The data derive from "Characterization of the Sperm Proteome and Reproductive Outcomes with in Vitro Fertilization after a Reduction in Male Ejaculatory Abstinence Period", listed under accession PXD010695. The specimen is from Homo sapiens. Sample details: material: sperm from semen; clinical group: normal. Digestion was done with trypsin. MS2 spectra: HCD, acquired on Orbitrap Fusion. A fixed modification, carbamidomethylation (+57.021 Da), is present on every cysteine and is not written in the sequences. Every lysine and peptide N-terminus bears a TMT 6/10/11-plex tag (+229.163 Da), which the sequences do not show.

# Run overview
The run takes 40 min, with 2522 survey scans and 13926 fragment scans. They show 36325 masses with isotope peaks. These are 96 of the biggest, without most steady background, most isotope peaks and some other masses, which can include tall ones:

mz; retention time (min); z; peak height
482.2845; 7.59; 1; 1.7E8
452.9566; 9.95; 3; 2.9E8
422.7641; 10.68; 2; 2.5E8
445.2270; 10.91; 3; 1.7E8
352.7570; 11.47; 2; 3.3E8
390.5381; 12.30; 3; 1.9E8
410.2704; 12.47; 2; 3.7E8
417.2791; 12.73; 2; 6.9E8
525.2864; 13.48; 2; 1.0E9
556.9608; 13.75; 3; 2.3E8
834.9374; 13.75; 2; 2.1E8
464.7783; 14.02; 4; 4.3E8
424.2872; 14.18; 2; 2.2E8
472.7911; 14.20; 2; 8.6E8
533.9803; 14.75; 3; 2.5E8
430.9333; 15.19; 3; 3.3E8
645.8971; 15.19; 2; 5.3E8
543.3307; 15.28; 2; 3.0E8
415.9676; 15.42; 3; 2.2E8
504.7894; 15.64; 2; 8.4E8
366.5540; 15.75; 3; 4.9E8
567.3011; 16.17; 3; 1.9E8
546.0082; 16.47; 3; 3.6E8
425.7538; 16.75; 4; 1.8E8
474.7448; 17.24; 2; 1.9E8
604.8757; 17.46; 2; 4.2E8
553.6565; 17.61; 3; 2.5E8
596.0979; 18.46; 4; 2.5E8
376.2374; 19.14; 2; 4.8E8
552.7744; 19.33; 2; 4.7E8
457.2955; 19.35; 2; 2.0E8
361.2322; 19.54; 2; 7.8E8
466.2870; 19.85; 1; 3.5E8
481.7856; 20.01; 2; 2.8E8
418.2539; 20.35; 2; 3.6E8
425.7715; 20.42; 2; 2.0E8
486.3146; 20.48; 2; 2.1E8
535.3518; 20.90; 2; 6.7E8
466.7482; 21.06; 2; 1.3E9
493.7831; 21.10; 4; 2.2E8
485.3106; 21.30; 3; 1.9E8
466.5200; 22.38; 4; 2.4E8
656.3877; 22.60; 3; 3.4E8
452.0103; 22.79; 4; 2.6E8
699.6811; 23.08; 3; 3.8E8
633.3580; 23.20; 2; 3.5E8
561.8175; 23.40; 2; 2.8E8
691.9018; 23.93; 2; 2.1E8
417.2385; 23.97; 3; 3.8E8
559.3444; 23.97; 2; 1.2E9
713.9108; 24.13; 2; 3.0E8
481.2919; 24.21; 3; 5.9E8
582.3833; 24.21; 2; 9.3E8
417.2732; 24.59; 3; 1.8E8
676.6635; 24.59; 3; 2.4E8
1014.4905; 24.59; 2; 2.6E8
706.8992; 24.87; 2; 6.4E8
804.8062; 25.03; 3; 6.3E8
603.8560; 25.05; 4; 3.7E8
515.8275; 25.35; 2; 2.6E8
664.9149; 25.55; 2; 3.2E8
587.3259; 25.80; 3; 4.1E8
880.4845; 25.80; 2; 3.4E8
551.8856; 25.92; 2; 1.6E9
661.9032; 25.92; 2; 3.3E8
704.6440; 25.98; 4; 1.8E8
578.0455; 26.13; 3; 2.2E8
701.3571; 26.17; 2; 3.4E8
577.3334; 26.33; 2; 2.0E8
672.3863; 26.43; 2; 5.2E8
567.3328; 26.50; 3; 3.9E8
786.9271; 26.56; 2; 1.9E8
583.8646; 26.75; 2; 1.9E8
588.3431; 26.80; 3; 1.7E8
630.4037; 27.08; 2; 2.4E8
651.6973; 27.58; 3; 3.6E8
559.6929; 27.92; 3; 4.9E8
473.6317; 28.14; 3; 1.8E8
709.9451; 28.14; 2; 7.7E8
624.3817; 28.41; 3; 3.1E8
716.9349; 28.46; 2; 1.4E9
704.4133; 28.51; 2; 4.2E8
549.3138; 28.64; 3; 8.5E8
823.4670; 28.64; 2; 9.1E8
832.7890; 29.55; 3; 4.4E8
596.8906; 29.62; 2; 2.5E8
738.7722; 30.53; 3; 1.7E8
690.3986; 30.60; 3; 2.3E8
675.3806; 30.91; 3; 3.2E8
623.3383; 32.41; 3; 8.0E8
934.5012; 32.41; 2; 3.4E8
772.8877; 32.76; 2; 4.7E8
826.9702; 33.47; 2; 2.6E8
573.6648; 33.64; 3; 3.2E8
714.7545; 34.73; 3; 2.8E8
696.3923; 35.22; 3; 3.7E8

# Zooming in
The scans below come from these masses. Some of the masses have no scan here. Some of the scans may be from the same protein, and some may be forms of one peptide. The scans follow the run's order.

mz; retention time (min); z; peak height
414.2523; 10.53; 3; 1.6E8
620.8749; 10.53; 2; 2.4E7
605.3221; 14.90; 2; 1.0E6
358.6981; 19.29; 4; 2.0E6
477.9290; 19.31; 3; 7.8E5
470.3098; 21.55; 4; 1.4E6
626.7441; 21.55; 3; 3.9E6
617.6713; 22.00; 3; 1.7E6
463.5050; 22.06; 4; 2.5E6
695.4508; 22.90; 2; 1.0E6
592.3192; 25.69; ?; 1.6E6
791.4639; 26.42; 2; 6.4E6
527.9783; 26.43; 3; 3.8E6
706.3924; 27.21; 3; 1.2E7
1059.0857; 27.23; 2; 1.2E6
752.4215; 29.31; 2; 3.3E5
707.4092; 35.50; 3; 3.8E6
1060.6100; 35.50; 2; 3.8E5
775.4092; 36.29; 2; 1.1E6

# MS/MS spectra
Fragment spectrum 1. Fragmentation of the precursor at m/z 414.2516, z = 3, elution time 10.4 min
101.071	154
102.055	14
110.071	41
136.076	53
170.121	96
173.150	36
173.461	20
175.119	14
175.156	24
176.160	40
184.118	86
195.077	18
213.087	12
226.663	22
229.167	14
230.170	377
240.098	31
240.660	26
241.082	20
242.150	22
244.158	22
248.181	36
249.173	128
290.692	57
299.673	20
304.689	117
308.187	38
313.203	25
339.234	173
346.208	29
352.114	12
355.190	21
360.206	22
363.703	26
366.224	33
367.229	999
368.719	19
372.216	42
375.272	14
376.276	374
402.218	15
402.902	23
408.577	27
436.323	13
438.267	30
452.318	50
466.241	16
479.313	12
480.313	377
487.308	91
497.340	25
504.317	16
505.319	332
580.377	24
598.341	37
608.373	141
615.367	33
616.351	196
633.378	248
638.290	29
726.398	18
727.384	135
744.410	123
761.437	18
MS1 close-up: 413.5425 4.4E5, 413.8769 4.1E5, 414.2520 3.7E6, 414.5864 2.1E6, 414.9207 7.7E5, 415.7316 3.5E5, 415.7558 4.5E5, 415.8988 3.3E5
Leading candidate: LHQAGEK - likely, 65% or HLQAGEK - long shot, 15%
Protein: WD repeat-containing protein 87 (WDR87, Q6ZQQ6), if the peptide is right
Explained peaks for the leading candidate: 101.071 imm. Q | 102.055 imm. E | 110.071 imm. H | 230.170 whole tag | 240.660 b2(2+) | 244.158 y2-18(2+) | 304.689 b3(2+) | 308.187 y4-18(2+) | 360.206 b5-17(2+) | 368.719 b5(2+) | 372.216 y5-18(2+) | 376.276 y1 | 408.577 prec-17(3+) | 452.318 a2 | 480.313 b2 | 487.308 y2-18 | 505.319 y2 | 580.377 a3 | 608.373 b3 | 615.367 y4-18 | 616.351 y4-17 | 633.378 y4 | 744.410 y5-17 | 761.437 y5

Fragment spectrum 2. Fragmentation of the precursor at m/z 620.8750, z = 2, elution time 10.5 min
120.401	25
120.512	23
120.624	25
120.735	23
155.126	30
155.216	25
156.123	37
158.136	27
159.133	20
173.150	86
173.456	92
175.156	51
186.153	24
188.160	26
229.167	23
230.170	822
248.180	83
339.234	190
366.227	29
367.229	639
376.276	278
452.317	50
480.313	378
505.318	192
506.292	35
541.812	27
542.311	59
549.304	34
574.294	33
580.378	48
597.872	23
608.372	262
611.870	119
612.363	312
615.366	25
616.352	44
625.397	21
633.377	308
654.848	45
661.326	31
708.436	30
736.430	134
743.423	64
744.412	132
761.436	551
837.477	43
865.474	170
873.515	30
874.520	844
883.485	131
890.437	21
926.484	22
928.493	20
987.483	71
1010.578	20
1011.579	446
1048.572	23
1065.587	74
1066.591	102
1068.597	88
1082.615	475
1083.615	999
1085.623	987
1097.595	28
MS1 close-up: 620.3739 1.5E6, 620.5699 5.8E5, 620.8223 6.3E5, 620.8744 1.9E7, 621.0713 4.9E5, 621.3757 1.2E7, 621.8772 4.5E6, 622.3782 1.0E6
Leading candidate: HLQAGEK - toss-up, 55% or LHQAGEK - long shot, 15%
Explained peaks for the leading candidate: 230.170 whole tag | 339.234 a1 | 367.229 b1 | 376.276 y1 | 452.317 a2 | 480.313 b2 | 505.318 y2 | 580.378 a3 | 608.372 b3 | 611.870 prec-18(2+) | 612.363 prec-17(2+) | 615.366 y4-18 | 616.352 y4-17 | 633.377 y4 | 708.436 a5 | 736.430 b5 | 743.423 y5-18 | 744.412 y5-17 | 761.436 y5 | 837.477 a6 | 865.474 b6 | 874.520 y6

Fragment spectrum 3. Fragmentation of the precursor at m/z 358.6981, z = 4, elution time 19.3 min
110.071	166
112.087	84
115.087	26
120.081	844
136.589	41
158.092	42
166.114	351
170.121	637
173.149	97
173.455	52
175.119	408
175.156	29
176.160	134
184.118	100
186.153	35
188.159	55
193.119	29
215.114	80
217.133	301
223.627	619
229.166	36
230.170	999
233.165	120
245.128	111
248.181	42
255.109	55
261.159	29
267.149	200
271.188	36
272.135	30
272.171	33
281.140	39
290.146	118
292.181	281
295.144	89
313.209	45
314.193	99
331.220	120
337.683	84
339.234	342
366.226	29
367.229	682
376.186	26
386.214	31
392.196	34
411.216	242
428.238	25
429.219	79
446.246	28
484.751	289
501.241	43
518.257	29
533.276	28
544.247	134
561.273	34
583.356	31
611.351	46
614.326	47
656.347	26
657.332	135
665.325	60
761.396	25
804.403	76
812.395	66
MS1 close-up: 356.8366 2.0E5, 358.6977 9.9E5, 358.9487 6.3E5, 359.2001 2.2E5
Leading candidate: HPFFLDDRR - near certain, 99%
Protein: Acid ceramidase (ASAH1, Q13510)
Explained peaks: 110.071 imm. H | 112.087 imm. R-17 | 120.081 imm. F | 158.092 y1-17 | 166.114 y2(2+) | 175.119 y1 | 184.118 b1(2+) | 215.114 y3-17(2+) | 217.133 int(PF-28) | 223.627 y3(2+) | 230.170 whole tag | 233.165 int(FL-28) | 245.128 int(PF) | 261.159 int(FL) | 267.149 int(FF-28) | 272.135 y4-18(2+) | 281.140 y4(2+) | 295.144 int(FF) | 313.209 y2-18 | 314.193 y2-17 | 331.220 y2 | 337.683 y5(2+) | 339.234 a1 | 367.229 b1 | 376.186 int(FLD) | 392.196 int(PFF) | 411.216 y6(2+) | 428.238 y3-18 | 429.219 y3-17 | 446.246 y3 | 484.751 y7(2+) | 533.276 y8(2+) | 544.247 y4-17 | 561.273 y4 | 583.356 a3 | 611.351 b3 | 656.347 y5-18 | 657.332 y5-17 | 804.403 y6-17

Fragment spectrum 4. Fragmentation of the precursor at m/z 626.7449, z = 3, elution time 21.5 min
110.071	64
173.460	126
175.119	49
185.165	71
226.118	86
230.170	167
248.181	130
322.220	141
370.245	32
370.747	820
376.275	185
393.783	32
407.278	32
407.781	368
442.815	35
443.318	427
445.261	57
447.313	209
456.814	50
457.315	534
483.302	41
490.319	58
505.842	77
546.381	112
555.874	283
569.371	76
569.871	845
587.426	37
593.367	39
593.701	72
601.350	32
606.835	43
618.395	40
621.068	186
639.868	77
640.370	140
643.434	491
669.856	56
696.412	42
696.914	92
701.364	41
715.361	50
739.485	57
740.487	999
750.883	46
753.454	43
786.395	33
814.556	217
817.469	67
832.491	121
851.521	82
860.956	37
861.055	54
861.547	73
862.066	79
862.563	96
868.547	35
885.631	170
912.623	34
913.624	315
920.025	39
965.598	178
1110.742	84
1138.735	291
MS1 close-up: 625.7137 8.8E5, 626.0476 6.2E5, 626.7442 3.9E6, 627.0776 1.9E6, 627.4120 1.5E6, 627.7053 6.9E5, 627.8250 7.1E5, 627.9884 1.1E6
Leading candidate: KLNVPQPPVAK - near certain, 99%
Protein: Coiled-coil domain-containing protein 200 (CCDC200, A0A1B0GVQ3)
Explained peaks: 226.118 int(PQ) | 230.170 whole tag | 322.220 y4(2+) | 370.747 y5(2+) | 376.275 y1 | 407.781 b3(2+) | 447.313 y2 | 457.315 b4(2+) | 483.302 y7(2+) | 505.842 b5(2+) | 546.381 y3 | 569.871 b6(2+) | 587.426 b1 | 618.395 b7(2+) | 621.068 prec-17(3+) | 643.434 y4 | 740.487 y5 | 814.556 b3 | 851.521 y6-17 | 868.547 y6 | 885.631 a4 | 913.624 b4 | 965.598 y7 | 1110.742 a6 | 1138.735 b6

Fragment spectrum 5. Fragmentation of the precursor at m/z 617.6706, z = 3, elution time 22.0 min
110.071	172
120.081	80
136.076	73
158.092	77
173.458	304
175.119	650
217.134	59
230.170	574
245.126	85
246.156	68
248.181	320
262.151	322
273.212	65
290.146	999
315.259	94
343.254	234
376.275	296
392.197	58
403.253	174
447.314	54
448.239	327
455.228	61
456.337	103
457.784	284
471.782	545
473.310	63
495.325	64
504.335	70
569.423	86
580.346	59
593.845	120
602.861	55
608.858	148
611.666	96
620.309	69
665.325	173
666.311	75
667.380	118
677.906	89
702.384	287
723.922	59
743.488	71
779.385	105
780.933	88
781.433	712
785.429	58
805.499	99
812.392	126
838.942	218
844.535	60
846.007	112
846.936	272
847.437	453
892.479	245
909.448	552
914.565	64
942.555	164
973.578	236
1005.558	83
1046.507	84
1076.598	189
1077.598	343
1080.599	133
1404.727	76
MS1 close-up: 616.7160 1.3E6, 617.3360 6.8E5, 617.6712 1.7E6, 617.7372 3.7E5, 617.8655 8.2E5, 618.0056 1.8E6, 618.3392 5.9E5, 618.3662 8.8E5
Leading candidate: W[+31.9898]KHPFFLDDR - very likely, 90%
Protein: Acid ceramidase (ASAH1, Q13510)
Explained peaks: 110.071 imm. H | 120.081 imm. F | 158.092 y1-17 | 175.119 y1 | 217.134 int(PF-28) | 230.170 whole tag | 245.126 int(PF) | 290.146 y2 | 392.197 int(PFF) | 403.253 b2(2+) | 448.239 b1 | 455.228 y7(2+) | 471.782 b3(2+) | 495.325 int(KH) | 593.845 b5(2+) | 611.666 prec-18(3+) | 620.309 int(PFFLD) | 665.325 y5 | 667.380 b6(2+) | 702.384 y9(2+) | 723.922 b7(2+) | 781.433 b8(2+) | 805.499 b2 | 812.392 y6 | 838.942 b9(2+) | 909.448 y7 | 914.565 a3 | 942.555 b3 | 1046.507 y8

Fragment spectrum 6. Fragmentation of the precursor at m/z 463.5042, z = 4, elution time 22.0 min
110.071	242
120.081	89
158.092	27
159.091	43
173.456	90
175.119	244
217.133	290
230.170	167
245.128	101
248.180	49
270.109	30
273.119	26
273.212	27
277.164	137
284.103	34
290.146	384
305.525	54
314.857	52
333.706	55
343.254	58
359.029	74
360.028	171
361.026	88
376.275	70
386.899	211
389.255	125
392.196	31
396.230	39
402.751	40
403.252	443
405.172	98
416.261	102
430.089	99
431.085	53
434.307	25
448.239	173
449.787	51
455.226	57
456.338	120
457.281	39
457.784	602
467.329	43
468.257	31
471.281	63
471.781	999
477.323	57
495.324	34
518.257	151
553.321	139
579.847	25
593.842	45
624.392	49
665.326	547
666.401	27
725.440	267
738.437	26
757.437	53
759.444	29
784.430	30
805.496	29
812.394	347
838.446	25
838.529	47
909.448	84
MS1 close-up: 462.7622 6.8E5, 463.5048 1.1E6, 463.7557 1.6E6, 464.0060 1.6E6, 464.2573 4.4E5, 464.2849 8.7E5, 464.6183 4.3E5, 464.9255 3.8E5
Same neutral mass as scan 5, in a different charge state and at about the same time. Recurring here: scan 5's b3(2+), b5(2+), y1, y2, y5, y6, y7 and y7(2+).
Leading candidate: W[+31.9898]KHPFFLDDR - very likely, 90%
Protein: Acid ceramidase (ASAH1, Q13510)
Explained peaks: 110.071 imm. H | 120.081 imm. F | 158.092 y1-17 | 159.091 imm. W | 175.119 y1 | 217.133 int(PF-28) | 230.170 whole tag | 245.128 int(PF) | 273.119 y2-17 | 290.146 y2 | 314.857 b3(3+) | 392.196 int(PFF) | 396.230 b5(3+) | 403.252 b2(2+) | 405.172 y3 | 448.239 b1 | 455.226 y7(2+) | 467.329 int(KH-28) | 471.781 b3(2+) | 495.324 int(KH) | 518.257 y4 | 593.842 b5(2+) | 665.326 y5 | 805.496 b2 | 812.394 y6 | 909.448 y7

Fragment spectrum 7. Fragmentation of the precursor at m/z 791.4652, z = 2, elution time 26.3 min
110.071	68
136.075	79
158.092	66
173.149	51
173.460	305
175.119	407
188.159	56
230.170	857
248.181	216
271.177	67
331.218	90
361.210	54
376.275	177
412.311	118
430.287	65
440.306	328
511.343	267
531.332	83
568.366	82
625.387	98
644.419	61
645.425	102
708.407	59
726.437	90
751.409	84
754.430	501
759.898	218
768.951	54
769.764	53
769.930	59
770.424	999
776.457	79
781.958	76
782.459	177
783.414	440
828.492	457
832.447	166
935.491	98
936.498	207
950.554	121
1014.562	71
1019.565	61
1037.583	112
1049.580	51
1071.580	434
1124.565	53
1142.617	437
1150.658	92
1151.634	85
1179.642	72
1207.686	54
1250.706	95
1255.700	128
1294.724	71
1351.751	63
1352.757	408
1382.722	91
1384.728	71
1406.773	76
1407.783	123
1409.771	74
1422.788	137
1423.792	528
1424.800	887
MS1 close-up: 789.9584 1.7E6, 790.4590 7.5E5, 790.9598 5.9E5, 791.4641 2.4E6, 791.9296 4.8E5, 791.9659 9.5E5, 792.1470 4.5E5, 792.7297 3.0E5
Leading candidate: PLAGGEPVSLGSLR - near certain, 99%
Protein: Glutathione peroxidase 1 (GPX1, P07203)
Explained peaks: 158.092 y1-17 | 175.119 y1 | 230.170 whole tag | 271.177 y2-17 | 412.311 a2 | 440.306 b2 | 511.343 b3 | 568.366 b4 | 625.387 b5 | 726.437 a6 | 754.430 b6 | 782.459 prec-18(2+) | 828.492 y8 | 950.554 b8 | 1014.562 y10 | 1019.565 b9-18 | 1037.583 b9 | 1071.580 y11 | 1142.617 y12 | 1150.658 b10 | 1207.686 b11 | 1255.700 y13 | 1294.724 b12

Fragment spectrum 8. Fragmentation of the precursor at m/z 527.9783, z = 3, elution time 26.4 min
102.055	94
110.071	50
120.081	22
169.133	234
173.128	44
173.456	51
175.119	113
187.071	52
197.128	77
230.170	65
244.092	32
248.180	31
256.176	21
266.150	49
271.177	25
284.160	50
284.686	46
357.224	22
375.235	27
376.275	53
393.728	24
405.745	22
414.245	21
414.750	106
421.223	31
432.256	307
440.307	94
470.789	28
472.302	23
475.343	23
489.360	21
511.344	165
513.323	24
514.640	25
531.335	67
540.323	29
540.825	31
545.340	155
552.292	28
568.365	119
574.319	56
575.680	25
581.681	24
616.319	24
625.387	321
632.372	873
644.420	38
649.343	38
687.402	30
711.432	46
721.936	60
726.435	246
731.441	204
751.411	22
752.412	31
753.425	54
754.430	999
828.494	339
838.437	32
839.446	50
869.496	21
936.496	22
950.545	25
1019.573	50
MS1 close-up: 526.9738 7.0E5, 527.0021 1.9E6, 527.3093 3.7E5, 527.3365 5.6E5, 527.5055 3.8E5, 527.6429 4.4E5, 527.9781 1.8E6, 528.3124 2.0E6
The same neutral mass as scan 7, in a different charge state and at about the same time. Recurring here: scan 7's b2, b3, b4, b5, b6, b8, y1 and y8.
Leading candidate: PLAGGEPVSLGSLR - near certain, 99%
Protein: Glutathione peroxidase 1 (GPX1, P07203)
Explained peaks: 102.055 imm. E | 169.133 int(PV-28) | 175.119 y1 | 187.071 int(GE) | 197.128 int(PV) | 230.170 whole tag | 244.092 int(GGE) | 266.150 int(PVS-18) | 271.177 y2-17 | 284.160 int(PVS) | 357.224 y3-18 | 375.235 y3 | 405.745 y8-18(2+) | 414.245 y4-18 | 414.750 y8(2+) | 432.256 y4 | 440.307 b2 | 511.344 b3 | 545.340 y5 | 568.365 b4 | 625.387 b5 | 632.372 y6 | 726.435 a6 | 731.441 y7 | 754.430 b6 | 828.494 y8 | 950.545 b8 | 1019.573 b9-18

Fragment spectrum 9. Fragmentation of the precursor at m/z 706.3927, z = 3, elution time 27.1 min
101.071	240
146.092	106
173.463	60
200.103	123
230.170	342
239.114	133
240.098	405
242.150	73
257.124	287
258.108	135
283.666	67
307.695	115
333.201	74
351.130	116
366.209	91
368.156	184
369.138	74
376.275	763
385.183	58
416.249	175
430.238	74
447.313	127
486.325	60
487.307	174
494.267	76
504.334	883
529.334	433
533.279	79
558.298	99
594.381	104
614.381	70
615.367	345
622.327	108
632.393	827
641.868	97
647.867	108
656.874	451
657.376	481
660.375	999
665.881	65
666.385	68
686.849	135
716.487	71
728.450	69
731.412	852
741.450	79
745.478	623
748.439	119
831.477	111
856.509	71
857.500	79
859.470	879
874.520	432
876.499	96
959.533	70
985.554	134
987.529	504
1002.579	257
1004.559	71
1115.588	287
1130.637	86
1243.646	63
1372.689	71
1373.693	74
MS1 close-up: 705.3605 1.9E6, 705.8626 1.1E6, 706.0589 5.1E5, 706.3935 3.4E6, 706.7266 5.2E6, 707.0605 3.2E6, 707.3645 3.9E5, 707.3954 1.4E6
Leading candidate: WLMAQQQQELQQK - near certain, 99%
Protein: Coiled-coil domain-containing protein 200 (CCDC200, A0A1B0GVQ3)
Explained peaks: 101.071 imm. Q | 200.103 int(AQ) | 230.170 whole tag | 240.098 int(QE-18) | 242.150 int(LQ) | 257.124 int(QQ) | 258.108 int(QE) | 376.275 y1 | 385.183 int(QQQ) | 416.249 b1 | 486.325 y2-18 | 487.307 y2-17 | 504.334 y2 | 529.334 b2 | 614.381 y3-18 | 615.367 y3-17 | 632.393 y3 | 660.375 b3 | 728.450 y4-17 | 731.412 b4 | 745.478 y4 | 831.477 a5 | 856.509 y5-18 | 857.500 y5-17 | 859.470 b5 | 874.520 y5 | 959.533 a6 | 985.554 y6-17 | 987.529 b6 | 1002.579 y6 | 1115.588 b7 | 1130.637 y7 | 1243.646 b8 | 1372.689 b9 | 1373.693 b9 13C

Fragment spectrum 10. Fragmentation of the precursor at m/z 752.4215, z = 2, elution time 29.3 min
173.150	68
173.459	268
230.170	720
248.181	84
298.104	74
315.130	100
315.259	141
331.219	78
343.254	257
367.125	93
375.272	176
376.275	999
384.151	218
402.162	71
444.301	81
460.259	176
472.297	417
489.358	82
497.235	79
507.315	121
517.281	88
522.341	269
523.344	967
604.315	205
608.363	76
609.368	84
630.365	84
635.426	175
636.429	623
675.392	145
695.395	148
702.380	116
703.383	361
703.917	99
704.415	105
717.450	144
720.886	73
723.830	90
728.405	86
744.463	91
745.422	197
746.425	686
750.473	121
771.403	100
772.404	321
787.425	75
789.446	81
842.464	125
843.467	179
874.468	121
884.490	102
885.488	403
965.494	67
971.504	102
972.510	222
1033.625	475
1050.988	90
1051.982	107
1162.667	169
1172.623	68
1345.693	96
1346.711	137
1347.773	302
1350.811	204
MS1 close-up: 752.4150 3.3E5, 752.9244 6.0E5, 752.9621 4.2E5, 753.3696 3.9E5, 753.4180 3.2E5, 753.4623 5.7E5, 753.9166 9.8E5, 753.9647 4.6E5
Leading candidate: TEGIFGMYK - very likely, 90%
Protein: Solute carrier family 25 member 35 (SLC25A35, Q3KQZ1)
Explained peaks: 230.170 whole tag | 331.219 b1 | 376.275 y1 | 460.259 b2 | 517.281 b3 | 630.365 b4 | 874.468 y5 | 965.494 b7

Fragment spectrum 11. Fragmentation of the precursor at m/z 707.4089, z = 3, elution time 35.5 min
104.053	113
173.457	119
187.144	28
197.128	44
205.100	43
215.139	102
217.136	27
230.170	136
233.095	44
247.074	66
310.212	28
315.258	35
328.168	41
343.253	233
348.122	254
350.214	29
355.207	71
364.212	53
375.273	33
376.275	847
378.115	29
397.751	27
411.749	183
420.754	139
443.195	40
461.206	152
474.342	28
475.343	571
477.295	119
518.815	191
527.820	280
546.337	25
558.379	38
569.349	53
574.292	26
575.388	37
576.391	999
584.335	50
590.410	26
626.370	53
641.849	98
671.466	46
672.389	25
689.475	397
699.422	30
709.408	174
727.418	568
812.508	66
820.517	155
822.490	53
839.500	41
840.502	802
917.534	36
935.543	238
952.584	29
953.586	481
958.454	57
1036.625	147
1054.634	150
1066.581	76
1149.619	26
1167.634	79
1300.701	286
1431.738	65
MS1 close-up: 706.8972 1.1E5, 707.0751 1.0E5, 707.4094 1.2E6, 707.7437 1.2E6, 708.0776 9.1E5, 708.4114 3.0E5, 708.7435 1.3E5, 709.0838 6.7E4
Leading candidate: IPEGTILTMDMLTVK - near certain, 99%
Protein: N-acetylneuraminate-9-phosphate synthase (NANS, Q9NR45)
Explained peaks: 104.053 imm. M | 187.144 int(TI-28) | 197.128 int(TI-18) | 205.100 int(TM-28) | 215.139 int(TI) | 230.170 whole tag | 233.095 int(TM) | 247.074 int(MD) | 315.258 a1 | 343.253 b1 | 348.122 int(TMD) | 376.275 y1 | 378.115 int(MDM) | 461.206 int(LTMD) | 475.343 y2 | 558.379 y3-18 | 569.349 b3 | 576.391 y3 | 626.370 b4 | 671.466 y4-18 | 689.475 y4 | 699.422 a5 | 709.408 b5-18 | 727.418 b5 | 812.508 a6 | 820.517 y5 | 822.490 b6-18 | 840.502 b6 | 917.534 y6-18 | 935.543 y6 | 953.586 b7 | 1036.625 b8-18 | 1054.634 b8 | 1066.581 y7 | 1149.619 y8-18 | 1167.634 y8 | 1300.701 b10 | 1431.738 b11

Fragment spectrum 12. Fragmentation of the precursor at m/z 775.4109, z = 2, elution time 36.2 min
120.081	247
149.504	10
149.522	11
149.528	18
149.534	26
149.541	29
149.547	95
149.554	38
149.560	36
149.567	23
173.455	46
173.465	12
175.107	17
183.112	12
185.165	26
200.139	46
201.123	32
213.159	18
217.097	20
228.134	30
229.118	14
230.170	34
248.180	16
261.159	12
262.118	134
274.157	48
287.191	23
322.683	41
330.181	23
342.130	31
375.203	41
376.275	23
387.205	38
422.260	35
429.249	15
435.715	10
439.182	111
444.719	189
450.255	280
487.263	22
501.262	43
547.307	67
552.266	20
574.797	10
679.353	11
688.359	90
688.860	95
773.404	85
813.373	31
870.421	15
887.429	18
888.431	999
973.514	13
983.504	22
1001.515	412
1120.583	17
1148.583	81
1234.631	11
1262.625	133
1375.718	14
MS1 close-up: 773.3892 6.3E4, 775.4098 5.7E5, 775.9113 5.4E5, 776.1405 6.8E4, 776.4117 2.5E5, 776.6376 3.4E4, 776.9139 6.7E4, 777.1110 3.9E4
Leading candidate: GYPPEDIFNLVG - near certain, 99%
Protein: N-acetylneuraminate-9-phosphate synthase (NANS, Q9NR45)
Explained peaks: 120.081 imm. F | 175.107 y2 | 185.165 int(LV-28) | 200.139 int(NL-28) | 201.123 int(DI-28) | 213.159 int(LV) | 228.134 int(NL) | 229.118 int(DI) | 230.170 whole tag | 261.159 int(IF) | 262.118 int(FN) | 287.191 b1 | 342.130 int(PED) | 375.203 int(IFN) | 422.260 a2 | 439.182 int(PPED) | 450.255 b2 | 547.307 b3 | 552.266 int(PPEDI) | 773.404 b5 | 870.421 b6-18 | 888.431 b6 | 973.514 a7 | 983.504 b7-18 | 1001.515 b7 | 1120.583 a8 | 1148.583 b8 | 1234.631 a9 | 1262.625 b9 | 1375.718 b10

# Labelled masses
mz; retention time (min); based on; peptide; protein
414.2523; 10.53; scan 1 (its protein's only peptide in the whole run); LHQAGEK (uncertain); WDR87, if the peptide is right (rests on one peptide)
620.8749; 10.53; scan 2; HLQAGEK (uncertain); -
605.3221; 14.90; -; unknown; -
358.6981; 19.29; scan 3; HPFFLDDRR; ASAH1
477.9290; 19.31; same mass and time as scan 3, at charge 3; HPFFLDDRR; ASAH1
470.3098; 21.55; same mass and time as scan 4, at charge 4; KLNVPQPPVAK; CCDC200
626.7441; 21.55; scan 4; KLNVPQPPVAK; CCDC200
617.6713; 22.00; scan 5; W[+31.9898]KHPFFLDDR; ASAH1
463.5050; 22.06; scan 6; W[+31.9898]KHPFFLDDR; ASAH1
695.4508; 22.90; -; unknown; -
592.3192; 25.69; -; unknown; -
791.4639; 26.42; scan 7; PLAGGEPVSLGSLR; GPX1
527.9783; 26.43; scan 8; PLAGGEPVSLGSLR; GPX1
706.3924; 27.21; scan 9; WLMAQQQQELQQK; CCDC200
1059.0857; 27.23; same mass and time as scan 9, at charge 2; WLMAQQQQELQQK; CCDC200
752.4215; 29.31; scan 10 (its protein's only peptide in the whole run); TEGIFGMYK; SLC25A35 (rests on one peptide)
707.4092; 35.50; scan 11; IPEGTILTMDMLTVK; NANS
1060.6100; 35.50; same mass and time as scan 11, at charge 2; IPEGTILTMDMLTVK; NANS
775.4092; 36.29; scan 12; GYPPEDIFNLVG; NANS

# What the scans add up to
- Scans 3, 5 and 6: 2 peptides of Acid ceramidase (ASAH1, Q13510). These scans cover residues 324-334 of its 395 residues.
- Scans 4 and 9: 2 peptides of Coiled-coil domain-containing protein 200 (CCDC200, A0A1B0GVQ3). These scans cover residues 21-33 and 56-66 of its 168 residues.
- Scans 11 and 12: 2 peptides of N-acetylneuraminate-9-phosphate synthase (NANS, Q9NR45). These scans cover residues 301-315 and 321-332 of its 359 residues.